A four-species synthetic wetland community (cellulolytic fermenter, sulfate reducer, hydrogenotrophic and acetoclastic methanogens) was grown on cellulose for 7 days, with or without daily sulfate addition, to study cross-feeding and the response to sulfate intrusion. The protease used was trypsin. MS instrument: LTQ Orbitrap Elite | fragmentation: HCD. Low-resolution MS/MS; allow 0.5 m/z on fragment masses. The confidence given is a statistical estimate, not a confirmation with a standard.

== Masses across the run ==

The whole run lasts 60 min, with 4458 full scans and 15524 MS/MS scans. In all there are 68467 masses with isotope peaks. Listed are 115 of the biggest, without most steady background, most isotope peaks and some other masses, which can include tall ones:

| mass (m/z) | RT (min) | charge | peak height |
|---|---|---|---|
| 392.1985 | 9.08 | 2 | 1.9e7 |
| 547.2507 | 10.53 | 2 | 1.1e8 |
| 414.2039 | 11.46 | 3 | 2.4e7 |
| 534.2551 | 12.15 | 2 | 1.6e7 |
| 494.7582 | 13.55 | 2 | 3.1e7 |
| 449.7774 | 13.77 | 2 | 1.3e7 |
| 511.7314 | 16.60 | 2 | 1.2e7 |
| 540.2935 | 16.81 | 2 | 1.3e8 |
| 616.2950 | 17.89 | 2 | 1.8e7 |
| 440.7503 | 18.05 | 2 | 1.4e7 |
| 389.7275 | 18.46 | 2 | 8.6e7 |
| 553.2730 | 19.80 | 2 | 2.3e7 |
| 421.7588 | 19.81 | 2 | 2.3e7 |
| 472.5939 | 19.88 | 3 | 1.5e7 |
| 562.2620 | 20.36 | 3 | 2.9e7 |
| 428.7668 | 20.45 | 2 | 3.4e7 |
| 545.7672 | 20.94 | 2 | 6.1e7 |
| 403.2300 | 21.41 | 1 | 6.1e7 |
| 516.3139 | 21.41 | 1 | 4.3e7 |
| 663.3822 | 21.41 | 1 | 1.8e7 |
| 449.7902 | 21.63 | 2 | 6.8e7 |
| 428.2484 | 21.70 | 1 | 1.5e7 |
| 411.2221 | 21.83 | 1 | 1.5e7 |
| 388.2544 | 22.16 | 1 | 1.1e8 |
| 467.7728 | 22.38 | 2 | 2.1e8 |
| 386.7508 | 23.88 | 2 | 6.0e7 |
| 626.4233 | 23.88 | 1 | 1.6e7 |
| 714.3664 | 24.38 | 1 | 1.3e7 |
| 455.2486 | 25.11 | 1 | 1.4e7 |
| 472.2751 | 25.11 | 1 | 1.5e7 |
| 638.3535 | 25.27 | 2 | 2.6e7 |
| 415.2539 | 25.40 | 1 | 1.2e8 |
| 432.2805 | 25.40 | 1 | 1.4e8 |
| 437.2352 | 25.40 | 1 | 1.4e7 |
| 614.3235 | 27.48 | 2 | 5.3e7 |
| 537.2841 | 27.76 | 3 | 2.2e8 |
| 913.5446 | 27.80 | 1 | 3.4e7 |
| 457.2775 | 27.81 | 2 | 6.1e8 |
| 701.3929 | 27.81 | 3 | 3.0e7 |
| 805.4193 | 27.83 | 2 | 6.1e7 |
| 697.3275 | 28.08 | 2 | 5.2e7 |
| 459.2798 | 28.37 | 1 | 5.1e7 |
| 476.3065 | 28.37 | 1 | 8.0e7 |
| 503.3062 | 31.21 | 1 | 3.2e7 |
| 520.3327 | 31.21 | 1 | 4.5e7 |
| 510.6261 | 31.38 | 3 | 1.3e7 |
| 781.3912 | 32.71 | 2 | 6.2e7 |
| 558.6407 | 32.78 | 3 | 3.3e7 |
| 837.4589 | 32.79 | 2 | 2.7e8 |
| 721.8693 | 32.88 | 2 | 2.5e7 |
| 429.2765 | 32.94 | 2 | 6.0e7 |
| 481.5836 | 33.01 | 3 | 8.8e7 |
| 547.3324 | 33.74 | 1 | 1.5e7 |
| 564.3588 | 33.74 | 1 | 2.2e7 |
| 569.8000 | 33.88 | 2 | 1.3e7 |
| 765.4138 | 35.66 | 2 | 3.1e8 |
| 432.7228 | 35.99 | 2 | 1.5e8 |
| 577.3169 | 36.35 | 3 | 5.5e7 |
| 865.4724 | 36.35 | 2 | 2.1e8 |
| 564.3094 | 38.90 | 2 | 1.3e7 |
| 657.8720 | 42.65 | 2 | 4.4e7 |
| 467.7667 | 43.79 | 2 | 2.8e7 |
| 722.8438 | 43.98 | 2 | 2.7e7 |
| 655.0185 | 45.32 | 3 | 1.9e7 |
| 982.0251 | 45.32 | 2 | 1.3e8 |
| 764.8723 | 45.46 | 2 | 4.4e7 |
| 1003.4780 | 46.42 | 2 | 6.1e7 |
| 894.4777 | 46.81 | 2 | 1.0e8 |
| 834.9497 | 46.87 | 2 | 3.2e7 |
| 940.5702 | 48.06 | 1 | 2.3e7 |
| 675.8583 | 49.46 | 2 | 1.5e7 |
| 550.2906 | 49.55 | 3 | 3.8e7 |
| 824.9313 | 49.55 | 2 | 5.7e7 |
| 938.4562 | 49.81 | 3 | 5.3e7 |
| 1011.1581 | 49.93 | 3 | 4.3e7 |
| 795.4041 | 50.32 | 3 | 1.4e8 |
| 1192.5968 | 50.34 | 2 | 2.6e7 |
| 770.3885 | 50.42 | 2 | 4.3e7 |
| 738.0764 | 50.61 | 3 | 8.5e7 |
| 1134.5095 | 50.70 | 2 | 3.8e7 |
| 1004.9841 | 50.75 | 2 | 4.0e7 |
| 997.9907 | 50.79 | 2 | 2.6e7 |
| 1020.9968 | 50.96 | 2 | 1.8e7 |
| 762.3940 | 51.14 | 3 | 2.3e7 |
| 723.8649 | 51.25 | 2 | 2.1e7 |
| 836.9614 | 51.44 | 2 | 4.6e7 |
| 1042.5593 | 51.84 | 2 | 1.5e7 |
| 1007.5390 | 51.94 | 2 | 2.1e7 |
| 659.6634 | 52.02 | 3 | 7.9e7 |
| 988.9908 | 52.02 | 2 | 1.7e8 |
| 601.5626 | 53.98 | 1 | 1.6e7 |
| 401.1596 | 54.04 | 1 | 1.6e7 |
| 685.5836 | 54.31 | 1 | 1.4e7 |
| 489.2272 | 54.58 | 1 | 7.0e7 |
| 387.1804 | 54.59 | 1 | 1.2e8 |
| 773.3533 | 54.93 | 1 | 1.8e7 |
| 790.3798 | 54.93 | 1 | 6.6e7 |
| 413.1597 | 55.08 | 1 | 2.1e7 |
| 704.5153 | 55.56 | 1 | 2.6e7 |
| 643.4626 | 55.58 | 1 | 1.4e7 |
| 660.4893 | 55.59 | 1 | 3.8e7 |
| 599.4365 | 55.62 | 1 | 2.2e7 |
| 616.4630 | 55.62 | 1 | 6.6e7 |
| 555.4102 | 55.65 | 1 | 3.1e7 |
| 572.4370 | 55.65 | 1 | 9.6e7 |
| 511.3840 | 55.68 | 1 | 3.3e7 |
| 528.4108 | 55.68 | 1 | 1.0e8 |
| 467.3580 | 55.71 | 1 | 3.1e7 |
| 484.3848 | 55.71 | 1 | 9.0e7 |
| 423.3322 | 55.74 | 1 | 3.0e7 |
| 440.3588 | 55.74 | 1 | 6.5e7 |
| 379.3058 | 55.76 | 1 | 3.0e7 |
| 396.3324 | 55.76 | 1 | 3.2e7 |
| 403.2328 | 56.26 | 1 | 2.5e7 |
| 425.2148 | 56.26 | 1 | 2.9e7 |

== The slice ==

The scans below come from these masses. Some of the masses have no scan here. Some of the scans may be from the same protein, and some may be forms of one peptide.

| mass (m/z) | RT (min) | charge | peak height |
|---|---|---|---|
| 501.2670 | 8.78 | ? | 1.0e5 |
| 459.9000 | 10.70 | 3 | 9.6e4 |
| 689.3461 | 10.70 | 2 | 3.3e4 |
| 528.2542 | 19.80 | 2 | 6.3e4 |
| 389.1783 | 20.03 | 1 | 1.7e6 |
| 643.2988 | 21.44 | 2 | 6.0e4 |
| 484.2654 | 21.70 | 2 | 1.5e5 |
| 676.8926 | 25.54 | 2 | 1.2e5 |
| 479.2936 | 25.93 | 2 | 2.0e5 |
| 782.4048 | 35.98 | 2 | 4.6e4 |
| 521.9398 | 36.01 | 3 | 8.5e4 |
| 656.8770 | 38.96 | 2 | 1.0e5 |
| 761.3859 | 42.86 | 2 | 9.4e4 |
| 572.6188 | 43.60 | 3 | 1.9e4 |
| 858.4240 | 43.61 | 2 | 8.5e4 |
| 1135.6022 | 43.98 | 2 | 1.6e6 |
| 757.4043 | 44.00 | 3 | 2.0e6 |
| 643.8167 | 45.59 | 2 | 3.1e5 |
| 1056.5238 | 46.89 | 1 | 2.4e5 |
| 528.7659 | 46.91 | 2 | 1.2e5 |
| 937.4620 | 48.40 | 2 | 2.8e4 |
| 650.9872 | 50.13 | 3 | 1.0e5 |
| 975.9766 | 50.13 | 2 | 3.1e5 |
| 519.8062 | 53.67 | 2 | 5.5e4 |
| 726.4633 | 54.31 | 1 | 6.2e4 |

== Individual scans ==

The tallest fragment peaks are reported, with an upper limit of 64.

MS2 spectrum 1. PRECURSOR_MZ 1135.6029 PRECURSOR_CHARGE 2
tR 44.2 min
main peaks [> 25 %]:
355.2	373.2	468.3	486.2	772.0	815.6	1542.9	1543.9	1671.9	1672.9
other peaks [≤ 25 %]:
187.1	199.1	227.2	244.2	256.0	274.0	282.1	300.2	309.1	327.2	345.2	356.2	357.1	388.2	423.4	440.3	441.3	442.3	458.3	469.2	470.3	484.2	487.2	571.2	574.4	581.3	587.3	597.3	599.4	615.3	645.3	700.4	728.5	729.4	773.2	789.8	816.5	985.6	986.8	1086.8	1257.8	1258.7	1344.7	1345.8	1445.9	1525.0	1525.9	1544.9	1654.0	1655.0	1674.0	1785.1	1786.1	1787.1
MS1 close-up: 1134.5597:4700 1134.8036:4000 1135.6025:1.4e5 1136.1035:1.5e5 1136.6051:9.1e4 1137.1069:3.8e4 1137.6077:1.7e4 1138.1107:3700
Likeliest peptide: EGSVIIEPTSGNTGIGLASVAAAR, 99%
Source protein: Cysteine synthase (Ccel_3186, B8I0F0)
Fragment assignments:
ion	m/z
y17+	1542.9
y17+ isotope	1543.9
y18+ isotope	1672.9
y18+	1671.9
b5+	486.2
b5-H2O+	468.3
y17++	772.0
b4-H2O+	355.2
y9+	815.6
b4+	373.2
y19+ isotope	1786.1
y19+	1785.1
a5+	458.3
y14+	1257.8
b7+	728.5
b3+	274.0
y4+	388.2
y17-NH3+	1525.9
b6-H2O+	581.3
y3-NH3+	300.2
y11+	985.6
a4+	345.2
a7+	700.4
b4-H2O+ isotope	356.2
y12+	1086.8
b6+	599.4
y16+	1445.9
y9+ isotope	816.5
y18-H2O+	1654.0
y6+	574.4
y7+	645.3
b3-H2O+	256.0
y14+ isotope	1258.7
y15+	1344.7
b2+	187.1
y17-H2O+	1525.0
b7+ isotope	729.4

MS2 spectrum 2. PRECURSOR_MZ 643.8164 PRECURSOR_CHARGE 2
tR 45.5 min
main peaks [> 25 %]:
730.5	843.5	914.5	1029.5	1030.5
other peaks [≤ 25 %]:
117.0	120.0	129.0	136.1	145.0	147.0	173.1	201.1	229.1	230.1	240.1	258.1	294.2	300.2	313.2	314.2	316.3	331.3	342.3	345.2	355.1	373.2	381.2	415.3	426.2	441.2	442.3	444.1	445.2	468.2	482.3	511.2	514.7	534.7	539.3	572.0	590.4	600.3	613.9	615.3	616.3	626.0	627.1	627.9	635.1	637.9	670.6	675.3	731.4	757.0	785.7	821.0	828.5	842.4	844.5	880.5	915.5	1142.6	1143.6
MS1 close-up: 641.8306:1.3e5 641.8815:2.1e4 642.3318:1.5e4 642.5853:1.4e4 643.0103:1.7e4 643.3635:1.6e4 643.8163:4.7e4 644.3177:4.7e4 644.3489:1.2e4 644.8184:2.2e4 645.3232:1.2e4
Likeliest peptide: GSIDALDFSSFK, 99%
Source protein: cellulase (Ccel_2017, B8I3M0)
Fragment assignments:
ion	m/z
y9+	1029.5
y6+	730.5
y8+	914.5
y7+	843.5
y9+ isotope	1030.5
b3-H2O+	240.1
y8+ isotope	915.5
y5+	615.3
y4+	468.2
y7+ isotope	844.5
b5-H2O+	426.2
y6+ isotope	731.4
b4+	373.2
y3+	381.2
b3+	258.1
b2+	145.0
y5+ isotope	616.3
y1+	147.0
y2+	294.2
b4-H2O+	355.1
y10++	572.0
b6-H2O+	539.3
y10+	1142.6
F immonium	120.0
a4+	345.2
b5+	444.1
a2+	117.0

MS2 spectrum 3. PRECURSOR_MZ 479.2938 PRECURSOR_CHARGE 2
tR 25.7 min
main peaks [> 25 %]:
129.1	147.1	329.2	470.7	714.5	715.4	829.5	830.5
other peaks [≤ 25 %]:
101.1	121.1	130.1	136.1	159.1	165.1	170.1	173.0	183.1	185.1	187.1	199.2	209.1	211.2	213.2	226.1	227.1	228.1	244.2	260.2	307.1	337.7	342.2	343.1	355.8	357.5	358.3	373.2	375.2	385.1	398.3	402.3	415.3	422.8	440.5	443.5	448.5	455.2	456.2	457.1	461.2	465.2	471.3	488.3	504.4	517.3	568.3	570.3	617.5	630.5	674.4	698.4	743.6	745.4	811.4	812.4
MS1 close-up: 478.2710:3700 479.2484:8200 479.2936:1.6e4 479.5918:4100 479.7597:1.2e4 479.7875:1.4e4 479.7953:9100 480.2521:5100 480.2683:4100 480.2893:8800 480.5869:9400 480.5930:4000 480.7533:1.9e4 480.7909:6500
Likeliest peptide: KDPIMILK, 99%
Source protein: Cell wall hydrolase/autolysin (Ccel_2890, B8I884)
Fragment assignments:
ion	m/z
y1-H2O+	129.1
y6+	714.5
y1+	147.1
y6+ isotope	715.4
y7+	829.5
b2-H2O+	226.1
y2+	260.2
b2+	244.2
y4+	504.4
y7++	415.3
b6+	698.4
b5-NH3+	568.3
a1+	101.1
y5+	617.5
y3+	373.2

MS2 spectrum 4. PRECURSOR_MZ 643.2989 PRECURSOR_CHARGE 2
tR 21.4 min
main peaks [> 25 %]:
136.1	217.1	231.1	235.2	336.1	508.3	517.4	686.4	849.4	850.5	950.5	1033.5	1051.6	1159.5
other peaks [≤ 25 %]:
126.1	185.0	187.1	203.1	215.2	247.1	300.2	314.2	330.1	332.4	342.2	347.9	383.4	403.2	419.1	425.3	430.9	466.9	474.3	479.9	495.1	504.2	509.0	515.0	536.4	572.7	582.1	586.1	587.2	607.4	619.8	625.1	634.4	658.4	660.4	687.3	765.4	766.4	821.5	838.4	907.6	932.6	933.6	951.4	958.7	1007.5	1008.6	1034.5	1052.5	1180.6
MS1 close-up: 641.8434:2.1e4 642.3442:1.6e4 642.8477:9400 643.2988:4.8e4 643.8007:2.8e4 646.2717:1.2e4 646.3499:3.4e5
Likeliest peptide: DSDRLVYTTES, 99%
Source protein: Cell wall hydrolase/autolysin (Ccel_2890, B8I884)
Fragment assignments:
ion	m/z
b6+	686.4
b7+	849.4
y2-H2O+	217.1
b8+	950.5
Y immonium	136.1
b9+	1051.6
b9-H2O+	1033.5
y3+	336.1
b7+ isotope	850.5
y2+	235.2
b8+ isotope	951.4
b6+ isotope	687.3
b5+	587.2
b9+ isotope	1052.5
b2+	203.1
prec-H2O++	634.4
b4+	474.3
b2-H2O+	185.0
b8-H2O+	932.6
b10+	1180.6
a7+	821.5
b3-H2O+	300.2
b8-H2O+ isotope	933.6
a6+	658.4

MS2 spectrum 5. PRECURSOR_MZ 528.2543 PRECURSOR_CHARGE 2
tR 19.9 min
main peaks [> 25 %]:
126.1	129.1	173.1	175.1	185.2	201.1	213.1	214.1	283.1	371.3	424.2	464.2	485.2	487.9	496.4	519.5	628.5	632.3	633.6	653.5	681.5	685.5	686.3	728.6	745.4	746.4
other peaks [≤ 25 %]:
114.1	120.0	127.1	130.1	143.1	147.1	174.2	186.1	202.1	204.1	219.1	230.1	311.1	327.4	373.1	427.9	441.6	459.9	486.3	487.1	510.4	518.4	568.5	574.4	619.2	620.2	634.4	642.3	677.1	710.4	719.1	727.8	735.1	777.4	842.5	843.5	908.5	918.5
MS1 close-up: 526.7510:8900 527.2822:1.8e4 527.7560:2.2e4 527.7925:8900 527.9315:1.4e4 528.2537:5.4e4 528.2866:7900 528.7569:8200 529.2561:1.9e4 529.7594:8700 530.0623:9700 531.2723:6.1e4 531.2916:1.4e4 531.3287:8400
Likeliest peptide: M(+15.99)YLM(+15.99)NPVR, 99%
Source protein: cellulase (Ccel_2017, B8I3M0)
Fragment assignments:
ion	m/z
y6+	745.4
a2+	283.1
y5+	632.3
y4+	485.2
prec-H2O++	519.5
y3+	371.3
b3+	424.2
y6+ isotope	746.4
y1+	175.1
a1+	120.0
b2+	311.1
y4+ isotope	486.3
y7+	908.5

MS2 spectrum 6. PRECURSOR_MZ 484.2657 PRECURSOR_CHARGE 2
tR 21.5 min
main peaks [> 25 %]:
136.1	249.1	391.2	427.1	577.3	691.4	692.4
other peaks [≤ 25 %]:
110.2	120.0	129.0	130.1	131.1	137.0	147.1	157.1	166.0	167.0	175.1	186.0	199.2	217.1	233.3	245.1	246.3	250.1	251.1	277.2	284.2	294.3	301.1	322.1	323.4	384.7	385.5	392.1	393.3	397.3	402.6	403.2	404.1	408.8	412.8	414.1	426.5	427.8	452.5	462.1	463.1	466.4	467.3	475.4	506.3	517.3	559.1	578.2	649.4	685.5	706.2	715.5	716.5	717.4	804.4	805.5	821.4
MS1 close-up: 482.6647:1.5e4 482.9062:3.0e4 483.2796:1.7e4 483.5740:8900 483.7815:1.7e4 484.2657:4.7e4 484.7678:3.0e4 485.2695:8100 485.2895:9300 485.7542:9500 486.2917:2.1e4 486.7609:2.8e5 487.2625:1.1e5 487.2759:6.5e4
Likeliest peptide: YLGKDPFK, 99%
Source protein: Chaperone protein DnaK (dnaK, B8I305)
Fragment assignments:
ion	m/z
y6+	691.4
a2+	249.1
y3+	391.2
y6+ isotope	692.4
b5+	577.3
y3+ isotope	392.1
y1+	147.1
y1-H2O+	129.0
y7+ or b7-NH3+	804.4
b2+	277.2
F immonium	120.0
b5+ isotope	578.2
y2+	294.3
b7+	821.4
prec-H2O++	475.4
y4+	506.3

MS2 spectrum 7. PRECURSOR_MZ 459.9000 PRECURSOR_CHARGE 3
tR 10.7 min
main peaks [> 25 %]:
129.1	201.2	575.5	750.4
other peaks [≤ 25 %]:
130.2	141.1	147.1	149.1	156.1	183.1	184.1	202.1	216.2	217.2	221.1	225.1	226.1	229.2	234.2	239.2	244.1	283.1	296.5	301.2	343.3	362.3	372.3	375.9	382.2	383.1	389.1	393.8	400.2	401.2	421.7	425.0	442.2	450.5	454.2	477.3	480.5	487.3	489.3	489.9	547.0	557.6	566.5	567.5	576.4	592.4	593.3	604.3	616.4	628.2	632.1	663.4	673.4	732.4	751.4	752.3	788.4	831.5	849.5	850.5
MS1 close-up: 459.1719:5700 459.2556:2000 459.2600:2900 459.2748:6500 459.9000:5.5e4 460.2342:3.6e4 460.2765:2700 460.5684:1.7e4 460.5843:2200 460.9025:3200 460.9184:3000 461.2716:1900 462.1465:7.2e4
Likeliest peptide: DLGDKVSADDKSK, 99%
Source protein: Chaperone protein DnaK (dnaK, B8I305)
Fragment assignments:
ion	m/z
a2+	201.2
y11++	575.5
y1-H2O+	129.1
y7+	750.4
y11-H2O++	566.5
y8+	849.5
y7+ isotope	751.4
y9++	489.3
y5+	592.4
b2+	229.2
y6+	663.4
y2+	234.2
y3+	362.3
y4+	477.3
y8+ isotope	850.5
y10++	547.0
y1+	147.1
y7++	375.9
y12++	632.1
b8++	393.8
y5+ isotope	593.3
b12++	616.4
y2-NH3+	217.2

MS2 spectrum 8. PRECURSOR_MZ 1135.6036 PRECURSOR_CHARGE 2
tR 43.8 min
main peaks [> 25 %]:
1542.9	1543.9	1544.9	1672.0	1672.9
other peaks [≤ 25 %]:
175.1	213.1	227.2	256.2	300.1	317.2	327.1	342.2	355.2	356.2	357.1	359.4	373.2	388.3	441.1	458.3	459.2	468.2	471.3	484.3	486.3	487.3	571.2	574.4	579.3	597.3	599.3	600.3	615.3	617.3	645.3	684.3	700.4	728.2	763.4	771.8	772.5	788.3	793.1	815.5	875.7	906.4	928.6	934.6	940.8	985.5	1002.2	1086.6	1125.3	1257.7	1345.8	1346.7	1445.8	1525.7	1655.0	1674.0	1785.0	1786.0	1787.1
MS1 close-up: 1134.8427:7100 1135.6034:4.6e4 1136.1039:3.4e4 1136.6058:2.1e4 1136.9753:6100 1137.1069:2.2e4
Same precursor as scan 1 and at about the same time. Shared peaks include scan 1's y9+, y12+, y14+, y16+, y17+, y17++, y18+ and y19+.
Likeliest peptide: EGSVIIEPTSGNTGIGLASVAAAR, 99%
Source protein: Cysteine synthase (Ccel_3186, B8I0F0)
Fragment assignments:
ion	m/z
y17+	1542.9
y17+ isotope	1543.9
y18+	1672.0
y18+ isotope	1672.9
b5-H2O+	468.2
b4-H2O+	355.2
y19+ isotope	1786.0
y17++	771.8
b5+	486.3
y9+	815.5
y6+	574.4
b4+	373.2
a5+	458.3
y19+	1785.0
y7+	645.3
y14+	1257.7
y12+	1086.6
y4+	388.3
b7+	728.2
y3+	317.2
y18-NH3+	1655.0
y10+	928.6
a7+	700.4
y1+	175.1
b3-H2O+	256.2
y3-NH3+	300.1
b6+	599.3
y16+	1445.8

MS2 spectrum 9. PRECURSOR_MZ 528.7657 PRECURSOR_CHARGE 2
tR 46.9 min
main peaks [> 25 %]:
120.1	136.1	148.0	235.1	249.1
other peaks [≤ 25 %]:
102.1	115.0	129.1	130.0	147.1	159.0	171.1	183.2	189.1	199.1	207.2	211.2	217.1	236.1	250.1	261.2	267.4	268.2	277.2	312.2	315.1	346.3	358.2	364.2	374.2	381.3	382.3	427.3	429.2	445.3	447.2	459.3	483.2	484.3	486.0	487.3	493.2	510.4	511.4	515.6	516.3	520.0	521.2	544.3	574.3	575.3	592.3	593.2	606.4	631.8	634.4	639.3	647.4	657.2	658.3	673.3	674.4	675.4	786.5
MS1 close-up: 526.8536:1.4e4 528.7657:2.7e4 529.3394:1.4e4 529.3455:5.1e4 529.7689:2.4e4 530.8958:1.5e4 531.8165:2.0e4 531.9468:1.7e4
Likeliest peptide: YLSTPLFSE, 99%
Source protein: Cysteine synthase (Ccel_3186, B8I0F0)
Fragment assignments:
ion	m/z
y2+	235.1
y1+	148.0
a2+	249.1
F immonium	120.1
y2-H2O+	217.1
y5+	592.3
b2+	277.2
b3+	364.2
y3+	382.3
b6+	675.4
y1-H2O+	130.0
y5-H2O+	574.3
b4-H2O+	447.2
b3-H2O+	346.3
y5+ isotope	593.2
b5-H2O+	544.3
a6+	647.4
y5-H2O+ isotope	575.3

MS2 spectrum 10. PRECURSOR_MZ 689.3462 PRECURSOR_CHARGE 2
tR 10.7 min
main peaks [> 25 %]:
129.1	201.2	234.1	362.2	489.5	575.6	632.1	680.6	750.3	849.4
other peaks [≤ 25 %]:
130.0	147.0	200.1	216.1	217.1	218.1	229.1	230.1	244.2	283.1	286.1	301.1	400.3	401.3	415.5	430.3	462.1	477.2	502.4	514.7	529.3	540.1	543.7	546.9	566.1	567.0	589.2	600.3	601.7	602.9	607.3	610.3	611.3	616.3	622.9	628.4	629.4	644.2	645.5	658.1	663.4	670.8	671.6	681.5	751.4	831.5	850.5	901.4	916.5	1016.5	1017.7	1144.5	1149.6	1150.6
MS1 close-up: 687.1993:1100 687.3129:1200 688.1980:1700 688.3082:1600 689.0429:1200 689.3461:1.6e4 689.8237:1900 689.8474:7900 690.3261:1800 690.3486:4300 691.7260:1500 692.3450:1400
The same neutral mass as scan 7, at another charge and at about the same time. Shared peaks include that scan's y4+, y6+, y7+, y8+, y9++, y10++, y11++ and y12++.
Likeliest peptide: DLGDKVSADDKSK, 99%
Source protein: Chaperone protein DnaK (dnaK, B8I305)
Fragment assignments:
ion	m/z
prec-H2O++	680.6
y12++	632.1
y1-H2O+	129.1
y7+	750.3
a2+	201.2
y11++	575.6
y2+	234.1
y8+	849.4
y3+	362.2
y9++	489.5
b2+	229.1
b6+	628.4
b12++	616.3
y4+	477.2
b4+	401.3
y8+ isotope	850.5
b10+	1016.5
b5+	529.3
y6+	663.4
y1+	147.0
y7+ isotope	751.4
y11+	1149.6
b11+	1144.5
b9+	901.4
y2-H2O+	216.1
y11+ isotope	1150.6
a6+	600.3
b6-NH3+	611.3
y12-H2O++	622.9
b6-H2O+	610.3
b3+	286.1
y10++	546.9
b6+ isotope	629.4
y8-H2O+	831.5

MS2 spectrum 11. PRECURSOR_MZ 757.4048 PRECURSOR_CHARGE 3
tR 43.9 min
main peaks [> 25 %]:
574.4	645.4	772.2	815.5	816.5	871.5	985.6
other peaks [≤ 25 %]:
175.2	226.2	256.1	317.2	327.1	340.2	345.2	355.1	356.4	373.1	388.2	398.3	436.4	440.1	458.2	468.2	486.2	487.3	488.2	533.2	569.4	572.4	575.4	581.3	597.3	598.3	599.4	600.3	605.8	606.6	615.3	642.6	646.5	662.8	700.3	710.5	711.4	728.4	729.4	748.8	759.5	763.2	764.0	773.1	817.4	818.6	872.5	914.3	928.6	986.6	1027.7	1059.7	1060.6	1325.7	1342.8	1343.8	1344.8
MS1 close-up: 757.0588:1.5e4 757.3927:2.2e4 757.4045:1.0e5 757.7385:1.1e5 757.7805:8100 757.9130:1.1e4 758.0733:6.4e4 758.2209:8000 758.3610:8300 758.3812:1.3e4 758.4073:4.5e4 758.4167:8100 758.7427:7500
The same neutral mass as scan 8, at another charge and at about the same time. The peaks in common include that scan's y1+, y3+, y4+, y6+, y7+, y9+, y10+ and y17++.
Likeliest peptide: EGSVIIEPTSGNTGIGLASVAAAR, 99%
Source protein: Cysteine synthase (Ccel_3186, B8I0F0)
Fragment assignments:
ion	m/z
y9+	815.5
y7+	645.4
y6+	574.4
y9+ isotope	816.5
y17++	772.2
y11+	985.6
b7+	728.4
b5-H2O+	468.2
y7+ isotope	646.5
y4+	388.2
b4-H2O+	355.1
b5+	486.2
y5+	487.3
y6+ isotope	575.4
y11+ isotope	986.6
b6+	599.4
y10+	928.6
b4+	373.1
y3+	317.2
b6-H2O+	581.3
b14+	1342.8
b7+ isotope	729.4
b3-H2O+	256.1
b6+ isotope	600.3
b14-NH3+	1325.7
a4+	345.2
y5+ isotope	488.2
y1+	175.2
b14+ isotope	1343.8
y15+	1344.8

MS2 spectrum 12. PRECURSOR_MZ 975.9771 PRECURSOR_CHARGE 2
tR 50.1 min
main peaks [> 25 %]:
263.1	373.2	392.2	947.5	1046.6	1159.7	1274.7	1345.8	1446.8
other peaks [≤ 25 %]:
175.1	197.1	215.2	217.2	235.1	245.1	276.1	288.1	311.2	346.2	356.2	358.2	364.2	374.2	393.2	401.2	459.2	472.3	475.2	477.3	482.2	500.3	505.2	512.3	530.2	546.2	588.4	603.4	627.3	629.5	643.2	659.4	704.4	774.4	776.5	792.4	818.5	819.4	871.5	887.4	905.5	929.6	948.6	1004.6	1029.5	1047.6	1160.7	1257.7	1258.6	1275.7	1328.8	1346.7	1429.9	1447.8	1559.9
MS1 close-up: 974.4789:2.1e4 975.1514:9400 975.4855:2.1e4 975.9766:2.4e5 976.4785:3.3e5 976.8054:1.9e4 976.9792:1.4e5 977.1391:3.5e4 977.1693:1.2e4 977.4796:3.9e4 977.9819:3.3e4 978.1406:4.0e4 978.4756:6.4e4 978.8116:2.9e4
Likeliest peptide: FDEITADLVENTMVPTR, 99%
Source protein: Chaperone protein DnaK (dnaK, B8I305)
Fragment assignments:
ion	m/z
y3+	373.2
y13+	1446.8
b3+	392.2
y9+	1046.6
y8+	947.5
y11+	1274.7
b2+	263.1
y12+	1345.8
y10+	1159.7
y13+ isotope	1447.8
y12+ isotope	1346.7
y4+	472.3
y11+ isotope	1275.7
y7+	818.5
y8+ isotope	948.6
y9+ isotope	1047.6
b2-H2O+	245.1
b4+	505.2
y10+ isotope	1160.7
y6+	704.4
a4+	477.3
y1+	175.1
b7+	792.4
y3-NH3+	356.2
b7-H2O+	774.4
b5-H2O+	588.4
b8+	905.5
b3+ isotope	393.2
a2+	235.1
y7+ isotope	819.4
y12-NH3+	1328.8
b8-H2O+	887.4
y14+	1559.9
a3+	364.2
b6-H2O+	659.4
y5+	603.4
y11-NH3+	1257.7
y2+	276.1
b9+	1004.6
y9-NH3+	1029.5
y11-NH3+ isotope	1258.6

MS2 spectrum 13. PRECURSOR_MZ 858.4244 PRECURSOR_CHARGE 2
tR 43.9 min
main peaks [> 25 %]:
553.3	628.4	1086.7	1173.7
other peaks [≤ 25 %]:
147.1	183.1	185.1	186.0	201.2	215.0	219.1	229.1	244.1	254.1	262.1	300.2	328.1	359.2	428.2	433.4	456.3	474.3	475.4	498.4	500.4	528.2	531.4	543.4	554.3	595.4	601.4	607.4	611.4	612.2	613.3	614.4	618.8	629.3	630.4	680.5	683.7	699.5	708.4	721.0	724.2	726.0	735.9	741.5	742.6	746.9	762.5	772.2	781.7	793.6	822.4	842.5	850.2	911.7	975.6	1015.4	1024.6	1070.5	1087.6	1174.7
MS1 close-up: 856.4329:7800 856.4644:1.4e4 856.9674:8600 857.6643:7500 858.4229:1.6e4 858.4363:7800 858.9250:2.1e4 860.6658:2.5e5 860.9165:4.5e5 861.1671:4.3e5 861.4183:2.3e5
Likeliest peptide: LDANESPFTLPPQMR, 99%
Source protein: Histidinol-phosphate aminotransferase (hisC, B8I5V1)
Fragment assignments:
ion	m/z
y5+	628.4
y9+	1086.7
y10+	1173.7
y9+ isotope	1087.6
y5+ isotope	629.3
y6+	741.5
y7+	842.5
a2+	201.2
y5-NH3+	611.4
b2+	229.1
y4+	531.4
y10+ isotope	1174.7
b5+	543.4
b3+	300.2
b6+	630.4
b9+	975.6
y6+ isotope	742.6
b10-H2O+	1070.5

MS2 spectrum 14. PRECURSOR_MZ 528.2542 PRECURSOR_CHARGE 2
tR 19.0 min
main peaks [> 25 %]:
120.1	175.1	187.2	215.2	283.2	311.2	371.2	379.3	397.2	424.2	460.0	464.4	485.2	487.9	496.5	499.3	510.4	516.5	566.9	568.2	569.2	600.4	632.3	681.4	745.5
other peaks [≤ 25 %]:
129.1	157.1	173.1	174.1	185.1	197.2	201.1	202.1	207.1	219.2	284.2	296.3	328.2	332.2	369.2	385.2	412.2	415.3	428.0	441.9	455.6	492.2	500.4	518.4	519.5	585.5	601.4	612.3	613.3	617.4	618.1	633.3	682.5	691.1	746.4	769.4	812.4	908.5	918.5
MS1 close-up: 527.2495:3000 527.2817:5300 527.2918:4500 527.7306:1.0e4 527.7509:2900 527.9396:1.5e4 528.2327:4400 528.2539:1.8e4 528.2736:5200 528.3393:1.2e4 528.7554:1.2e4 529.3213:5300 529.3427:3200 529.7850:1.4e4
The same precursor as scan 5. Shared peaks include scan 5's b2+, b3+, y1+, y3+, y4+, y5+, y6+ and y7+.
Likeliest peptide: M(+15.99)YLM(+15.99)NPVR, 99%
Source protein: cellulase (Ccel_2017, B8I3M0)
Fragment assignments:
ion	m/z
y6+	745.5
a2+	283.2
y5+	632.3
y4+	485.2
y1+	175.1
a1+	120.1
y3+	371.2
b3+	424.2
b2+	311.2
y6+ isotope	746.4
y5+ isotope	633.3
prec-H2O++	519.5
y7+	908.5

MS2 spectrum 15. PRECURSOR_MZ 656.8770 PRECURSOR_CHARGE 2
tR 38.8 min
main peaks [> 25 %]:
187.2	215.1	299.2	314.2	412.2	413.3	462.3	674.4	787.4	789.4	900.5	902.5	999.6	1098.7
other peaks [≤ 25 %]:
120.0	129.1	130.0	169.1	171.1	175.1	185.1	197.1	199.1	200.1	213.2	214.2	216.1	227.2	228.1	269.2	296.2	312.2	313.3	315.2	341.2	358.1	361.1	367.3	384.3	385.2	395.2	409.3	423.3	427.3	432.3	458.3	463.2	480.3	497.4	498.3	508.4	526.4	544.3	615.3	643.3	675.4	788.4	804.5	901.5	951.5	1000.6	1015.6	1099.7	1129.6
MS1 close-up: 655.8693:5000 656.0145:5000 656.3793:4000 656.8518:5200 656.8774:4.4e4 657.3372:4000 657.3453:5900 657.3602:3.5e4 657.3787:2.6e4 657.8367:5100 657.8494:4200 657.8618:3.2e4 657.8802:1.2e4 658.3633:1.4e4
Likeliest peptide: TIVVLLPDTGER, 99%
Source protein: Cysteine synthase (Ccel_3186, B8I0F0)
Fragment assignments:
ion	m/z
y6+	674.4
a2+	187.2
b2+	215.1
y8+	900.5
b3+	314.2
y7+	787.4
y9+	999.6
y4+	462.3
y10+	1098.7
b4+	413.3
y10+ isotope	1099.7
y6+ isotope	675.4
y8+ isotope	901.5
b4-H2O+	395.2
y7+ isotope	788.4
y9+ isotope	1000.6
b5+	526.4
b5-H2O+	508.4
y1+	175.1
b3-H2O+	296.2
y4+ isotope	463.2
y3+	361.1
b2-H2O+	197.1

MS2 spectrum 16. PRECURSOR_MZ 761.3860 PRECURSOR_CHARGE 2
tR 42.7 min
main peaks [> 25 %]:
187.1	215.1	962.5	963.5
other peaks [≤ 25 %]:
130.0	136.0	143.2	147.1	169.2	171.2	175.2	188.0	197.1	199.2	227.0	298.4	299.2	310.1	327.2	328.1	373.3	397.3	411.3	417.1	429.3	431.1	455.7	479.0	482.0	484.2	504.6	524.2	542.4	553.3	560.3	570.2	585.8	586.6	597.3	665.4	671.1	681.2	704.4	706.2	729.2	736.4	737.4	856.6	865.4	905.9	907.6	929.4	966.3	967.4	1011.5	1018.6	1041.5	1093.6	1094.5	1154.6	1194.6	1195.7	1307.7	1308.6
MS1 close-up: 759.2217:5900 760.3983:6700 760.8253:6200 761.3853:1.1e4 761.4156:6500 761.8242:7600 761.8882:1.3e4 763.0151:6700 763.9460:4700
Likeliest peptide: TILTMPETMSIER, 99%
Source protein: Cysteine synthase (Ccel_3186, B8I0F0)
Fragment assignments:
ion	m/z
y8+	962.5
a2+	187.1
y8+ isotope	963.5
b2+	215.1
y10+	1194.6
b4-H2O+	411.3
y9+	1093.6
y11+	1307.7
y10+ isotope	1195.7
b3+	328.1
b4+	429.3
b2-H2O+	197.1
y6+	736.4
y8++	482.0
y9+ isotope	1094.5
y1+	175.2
y11+ isotope	1308.6
y7+	865.4
b5+	560.3
b5-H2O+	542.4
b9+	1018.6

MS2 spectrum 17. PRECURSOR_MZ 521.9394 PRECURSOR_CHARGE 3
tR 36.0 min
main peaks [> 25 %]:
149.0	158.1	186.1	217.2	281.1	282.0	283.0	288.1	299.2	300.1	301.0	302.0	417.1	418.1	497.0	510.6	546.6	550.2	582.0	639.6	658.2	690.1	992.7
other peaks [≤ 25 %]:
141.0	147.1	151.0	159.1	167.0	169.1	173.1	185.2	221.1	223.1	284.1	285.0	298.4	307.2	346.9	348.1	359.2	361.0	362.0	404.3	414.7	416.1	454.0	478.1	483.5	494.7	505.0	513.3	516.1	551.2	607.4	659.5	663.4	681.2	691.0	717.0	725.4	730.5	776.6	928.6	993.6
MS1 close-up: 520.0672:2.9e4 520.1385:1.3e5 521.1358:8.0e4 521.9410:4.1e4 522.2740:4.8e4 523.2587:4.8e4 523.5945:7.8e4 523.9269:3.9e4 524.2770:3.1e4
Likeliest peptide: NATDAVTDLLKQM(+15.99)K, 99%
Source protein: cellulase (Ccel_2017, B8I3M0)
Fragment assignments:
ion	m/z
y12++	690.1
a2+	158.1
y10++	582.0
y11++	639.6
b2+	186.1
y9++	546.6
y8++	497.0
y4+	550.2
y8+	992.7
y13++	725.4
prec-H2O+++	516.1
y5+	663.4
y1+	147.1
y8+ isotope	993.6
y6+	776.6
y4+ isotope	551.2
b2-NH3+	169.1

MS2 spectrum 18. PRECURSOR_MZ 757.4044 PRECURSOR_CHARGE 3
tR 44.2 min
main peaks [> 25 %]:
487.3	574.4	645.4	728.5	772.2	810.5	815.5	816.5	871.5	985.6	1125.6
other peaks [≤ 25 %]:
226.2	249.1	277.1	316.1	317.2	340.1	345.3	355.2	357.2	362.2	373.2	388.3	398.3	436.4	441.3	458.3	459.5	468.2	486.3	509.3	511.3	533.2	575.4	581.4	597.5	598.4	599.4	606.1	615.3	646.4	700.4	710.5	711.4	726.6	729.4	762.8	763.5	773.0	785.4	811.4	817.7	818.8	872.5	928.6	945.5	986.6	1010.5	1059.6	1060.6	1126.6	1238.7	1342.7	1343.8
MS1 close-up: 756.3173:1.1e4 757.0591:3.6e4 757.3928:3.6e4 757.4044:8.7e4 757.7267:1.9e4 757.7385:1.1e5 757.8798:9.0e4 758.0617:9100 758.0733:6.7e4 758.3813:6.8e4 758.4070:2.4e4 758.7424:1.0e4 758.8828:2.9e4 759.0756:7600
The same neutral mass as scan 1, at another charge and at about the same time. Recurring here: scan 1's b5+, b6+, y4+, y6+, y7+, y9+, y11+ and y17++.
Likeliest peptide: EGSVIIEPTSGNTGIGLASVAAAR, 99%
Source protein: Cysteine synthase (Ccel_3186, B8I0F0)
Fragment assignments:
ion	m/z
y9+	815.5
y6+	574.4
y7+	645.4
y9+ isotope	816.5
y17++	772.2
b15++ or b7+	728.5
y11+	985.6
y5+	487.3
y4+	388.3
b5+	486.3
y7+ isotope	646.4
y11+ isotope	986.6
b4-H2O+	355.2
b7-H2O+	710.5
b5-H2O+	468.2
y6+ isotope	575.4
b6+	599.4
b14+	1342.7
b4+	373.2
y3+	317.2
y10+	928.6
a5+	458.3
b7-H2O+ isotope	711.4
b14+ isotope	1343.8
a7+	700.4
y17-H2O++	762.8
b6-H2O+	581.4

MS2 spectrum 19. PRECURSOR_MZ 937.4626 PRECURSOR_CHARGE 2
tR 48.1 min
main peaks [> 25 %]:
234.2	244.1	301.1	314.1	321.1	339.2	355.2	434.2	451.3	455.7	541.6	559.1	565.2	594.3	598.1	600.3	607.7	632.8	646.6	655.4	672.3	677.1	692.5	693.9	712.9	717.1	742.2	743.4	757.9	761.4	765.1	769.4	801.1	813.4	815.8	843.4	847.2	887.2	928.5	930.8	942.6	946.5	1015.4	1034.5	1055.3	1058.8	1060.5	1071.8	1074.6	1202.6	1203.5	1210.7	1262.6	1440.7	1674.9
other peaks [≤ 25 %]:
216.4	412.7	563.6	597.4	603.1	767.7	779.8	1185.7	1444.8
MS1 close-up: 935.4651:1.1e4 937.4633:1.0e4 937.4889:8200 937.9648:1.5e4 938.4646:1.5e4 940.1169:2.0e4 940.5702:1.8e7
Likeliest peptide: KATEELQQSFYDISSK, 99%
Source protein: Chaperone protein DnaK (dnaK, B8I305)
Fragment assignments:
ion	m/z
y3+	321.1
y4+	434.2
y8+	946.5
b12+	1440.7
b5+	559.1
y9+	1074.6
b3+	301.1
b6+	672.3
y10+	1202.6
y2+	234.2
y14+	1674.9
b9+	1015.4
b6-NH3+	655.4
y10+ isotope	1203.5
y12+	1444.8

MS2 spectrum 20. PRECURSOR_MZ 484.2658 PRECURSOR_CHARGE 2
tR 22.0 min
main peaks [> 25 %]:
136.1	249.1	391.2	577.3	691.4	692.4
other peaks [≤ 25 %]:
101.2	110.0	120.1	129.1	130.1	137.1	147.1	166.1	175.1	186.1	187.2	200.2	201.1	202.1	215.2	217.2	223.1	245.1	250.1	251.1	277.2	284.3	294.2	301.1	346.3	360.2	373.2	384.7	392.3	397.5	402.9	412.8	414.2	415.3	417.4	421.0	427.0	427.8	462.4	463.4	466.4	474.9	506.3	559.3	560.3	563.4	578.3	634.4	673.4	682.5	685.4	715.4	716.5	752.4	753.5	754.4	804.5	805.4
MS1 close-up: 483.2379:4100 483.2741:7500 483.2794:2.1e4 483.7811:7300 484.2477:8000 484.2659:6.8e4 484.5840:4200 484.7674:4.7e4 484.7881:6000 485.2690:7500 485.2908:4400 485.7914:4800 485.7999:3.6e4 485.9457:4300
Same precursor as scan 6 and at about the same time. Shared peaks include that scan's b2+, b5+, y1+, y2+, y3+, y4+ and y6+.
Likeliest peptide: YLGKDPFK, 99%
Source protein: Chaperone protein DnaK (dnaK, B8I305)
Fragment assignments:
ion	m/z
y6+	691.4
y3+	391.2
a2+	249.1
b5+	577.3
y6+ isotope	692.4
y7+	804.5
y1+	147.1
y7++	402.9
y1-H2O+	129.1
y3+ isotope	392.3
b2+	277.2
y7+ isotope	805.4
b4+	462.4
y2+	294.2
y4+	506.3
F immonium	120.1
b5+ isotope	578.3
y3-H2O+	373.2
b5-NH3+	560.3
y6-H2O+	673.4
b5-H2O+	559.3
y6++	346.3
y5+	634.4

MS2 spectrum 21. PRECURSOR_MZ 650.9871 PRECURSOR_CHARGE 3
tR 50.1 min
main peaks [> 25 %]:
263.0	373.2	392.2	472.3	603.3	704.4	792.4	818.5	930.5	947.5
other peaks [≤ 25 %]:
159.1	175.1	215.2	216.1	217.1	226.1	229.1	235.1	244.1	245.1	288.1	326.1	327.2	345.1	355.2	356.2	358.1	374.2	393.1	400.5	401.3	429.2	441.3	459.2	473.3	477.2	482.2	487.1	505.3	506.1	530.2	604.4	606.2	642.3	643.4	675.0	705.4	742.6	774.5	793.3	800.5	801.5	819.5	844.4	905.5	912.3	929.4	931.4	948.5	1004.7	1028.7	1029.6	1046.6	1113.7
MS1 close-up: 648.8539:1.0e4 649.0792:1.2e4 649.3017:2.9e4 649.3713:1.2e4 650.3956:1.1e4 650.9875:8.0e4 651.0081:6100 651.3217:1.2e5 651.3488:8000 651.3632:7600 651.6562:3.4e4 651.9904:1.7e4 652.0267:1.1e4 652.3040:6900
The same neutral mass as scan 12, in a different charge state and at about the same time. Recurring here: scan 12's y1+, y3+, y4+, y5+, y6+, y7+, y8+ and y9+.
Likeliest peptide: FDEITADLVENTMVPTR, 99%
Source protein: Chaperone protein DnaK (dnaK, B8I305)
Fragment assignments:
ion	m/z
y3+	373.2
y4+	472.3
y5+	603.3
b3+	392.2
y7+	818.5
y8+	947.5
b2+	263.0
b7+	792.4
y8-NH3+	930.5
y6+	704.4
y8-H2O+	929.4
b8+	905.5
y8+ isotope	948.5
y3+ isotope	374.2
y5+ isotope	604.4
a2+	235.1
y9+	1046.6
y7-NH3+	801.5
y7+ isotope	819.5
y8-NH3+ isotope	931.4
y4+ isotope	473.3
y7-H2O+	800.5
y3-NH3+	356.2
a4+	477.2
b7+ isotope	793.3
b2-H2O+	245.1
y1+	175.1
b3+ isotope	393.1
b4+	505.3
y6+ isotope	705.4
b12++	675.0
y3-H2O+	355.2
b9+	1004.7
b5+	606.2
b4-H2O+	487.1

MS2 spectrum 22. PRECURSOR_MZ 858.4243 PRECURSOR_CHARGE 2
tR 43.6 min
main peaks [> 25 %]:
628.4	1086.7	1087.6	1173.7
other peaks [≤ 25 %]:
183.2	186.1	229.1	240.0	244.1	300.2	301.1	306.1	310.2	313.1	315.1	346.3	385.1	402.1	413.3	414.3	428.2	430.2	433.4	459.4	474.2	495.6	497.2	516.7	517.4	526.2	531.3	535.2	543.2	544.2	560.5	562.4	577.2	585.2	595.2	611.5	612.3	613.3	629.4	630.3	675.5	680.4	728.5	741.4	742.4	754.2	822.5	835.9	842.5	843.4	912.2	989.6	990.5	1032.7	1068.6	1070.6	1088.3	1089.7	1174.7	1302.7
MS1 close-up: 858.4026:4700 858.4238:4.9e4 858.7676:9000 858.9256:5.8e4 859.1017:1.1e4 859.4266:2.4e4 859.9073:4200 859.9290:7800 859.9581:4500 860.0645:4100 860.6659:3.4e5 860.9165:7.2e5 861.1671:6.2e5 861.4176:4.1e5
The same precursor as scan 13 and at about the same time. Shared peaks include scan 13's b3+, b5+, y4+, y5+, y6+, y7+, y9+ and y10+.
Likeliest peptide: LDANESPFTLPPQMR, 99%
Source protein: Histidinol-phosphate aminotransferase (hisC, B8I5V1)
Fragment assignments:
ion	m/z
y5+	628.4
y9+	1086.7
y10+	1173.7
y9+ isotope	1087.6
y5+ isotope	629.4
y10+ isotope	1174.7
y7+	842.5
y5-NH3+	611.5
y6+	741.4
y11+	1302.7
b5+	543.2
b4+	414.3
y4+	531.3
y7+ isotope	843.4
b2+	229.1
y2+	306.1
b5-NH3+	526.2
b3+	300.2
y9-H2O+	1068.6
b10-H2O+	1070.6
y6+ isotope	742.4
y8+	989.6

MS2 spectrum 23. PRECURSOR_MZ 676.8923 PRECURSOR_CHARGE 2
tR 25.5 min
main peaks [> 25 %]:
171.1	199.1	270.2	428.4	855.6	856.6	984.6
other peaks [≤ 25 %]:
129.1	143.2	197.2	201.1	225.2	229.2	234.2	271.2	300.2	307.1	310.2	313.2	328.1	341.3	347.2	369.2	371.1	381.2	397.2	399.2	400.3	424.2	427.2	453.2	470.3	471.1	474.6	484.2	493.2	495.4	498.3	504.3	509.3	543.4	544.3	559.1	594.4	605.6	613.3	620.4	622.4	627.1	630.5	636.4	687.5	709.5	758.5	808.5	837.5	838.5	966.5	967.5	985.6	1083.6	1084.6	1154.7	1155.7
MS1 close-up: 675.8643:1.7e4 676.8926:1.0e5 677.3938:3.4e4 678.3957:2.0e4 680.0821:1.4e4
Likeliest peptide: VVAVEPAGSPVLSK, 99%
Source protein: Cysteine synthase (Ccel_3186, B8I0F0)
Fragment assignments:
ion	m/z
y9+	855.6
b3+	270.2
a2+	171.1
b2+	199.1
y9+ isotope	856.6
y10+	984.6
y9++	428.4
y5+	543.4
y12+	1154.7
a4+	341.3
y10-H2O+	966.5
y10+ isotope	985.6
y12+ isotope	1155.7
b4+	369.2
y7+	687.5
y11+	1083.6
y3+	347.2
y8+	758.5
y6-NH3+	613.3
y1-H2O+	129.1
y9-H2O+	837.5
y2+	234.2
b5+	498.3
a5+	470.3
y6+	630.5
y11+ isotope	1084.6
y5+ isotope	544.3

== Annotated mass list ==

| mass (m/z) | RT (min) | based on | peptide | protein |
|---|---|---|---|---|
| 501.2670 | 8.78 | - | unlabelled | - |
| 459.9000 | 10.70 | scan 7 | DLGDKVSADDKSK | dnaK |
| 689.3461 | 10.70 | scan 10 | DLGDKVSADDKSK | dnaK |
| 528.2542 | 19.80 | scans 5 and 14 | M(+15.99)YLM(+15.99)NPVR | cellulase (B8I3M0) |
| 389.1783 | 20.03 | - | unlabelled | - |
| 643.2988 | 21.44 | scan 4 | DSDRLVYTTES | Cell wall hydrolase/autolysin (B8I884) |
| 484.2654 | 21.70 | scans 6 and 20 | YLGKDPFK | dnaK |
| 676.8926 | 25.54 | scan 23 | VVAVEPAGSPVLSK | Cysteine synthase (B8I0F0) |
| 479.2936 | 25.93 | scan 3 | KDPIMILK | Cell wall hydrolase/autolysin (B8I884) |
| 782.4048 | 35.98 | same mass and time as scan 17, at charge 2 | NATDAVTDLLKQM(+15.99)K | cellulase (B8I3M0) |
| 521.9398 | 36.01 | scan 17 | NATDAVTDLLKQM(+15.99)K | cellulase (B8I3M0) |
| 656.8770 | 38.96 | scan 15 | TIVVLLPDTGER | Cysteine synthase (B8I0F0) |
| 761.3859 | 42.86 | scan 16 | TILTMPETMSIER | Cysteine synthase (B8I0F0) |
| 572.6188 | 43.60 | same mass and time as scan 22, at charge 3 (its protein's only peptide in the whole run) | LDANESPFTLPPQMR | hisC (rests on one peptide) |
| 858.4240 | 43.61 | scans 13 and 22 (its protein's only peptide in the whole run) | LDANESPFTLPPQMR | hisC (rests on one peptide) |
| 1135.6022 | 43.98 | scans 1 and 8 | EGSVIIEPTSGNTGIGLASVAAAR | Cysteine synthase (B8I0F0) |
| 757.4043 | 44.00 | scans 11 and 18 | EGSVIIEPTSGNTGIGLASVAAAR | Cysteine synthase (B8I0F0) |
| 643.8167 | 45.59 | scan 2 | GSIDALDFSSFK | cellulase (B8I3M0) |
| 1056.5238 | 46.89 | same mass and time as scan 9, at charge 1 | YLSTPLFSE | Cysteine synthase (B8I0F0) |
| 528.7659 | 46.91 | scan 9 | YLSTPLFSE | Cysteine synthase (B8I0F0) |
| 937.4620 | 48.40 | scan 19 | KATEELQQSFYDISSK | dnaK |
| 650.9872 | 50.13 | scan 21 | FDEITADLVENTMVPTR | dnaK |
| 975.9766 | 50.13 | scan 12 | FDEITADLVENTMVPTR | dnaK |
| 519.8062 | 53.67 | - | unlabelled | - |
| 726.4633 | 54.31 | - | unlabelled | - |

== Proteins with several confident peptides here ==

- Scans 1, 8, 9, 11, 15, 16, 18 and 23: 5 peptides of Cysteine synthase (Ccel_3186, B8I0F0). These scans cover residues 66-89, 93-105, 202-215 and 290-310 of its 310 residues.
- Scans 2, 5, 14 and 17: 3 peptides of cellulase (Ccel_2017, B8I3M0). These scans cover residues 127-140 and 248-267 of its 303 residues.
- Scans 3 and 4: 2 peptides of Cell wall hydrolase/autolysin (Ccel_2890, B8I884). These scans cover residues 104-114 and 194-201 of its 262 residues.
- Scans 6, 7, 10, 12, 19, 20 and 21: 4 peptides of Chaperone protein DnaK (dnaK, B8I305). These scans cover residues 276-292, 327-334, 523-535 and 557-572 of its 616 residues.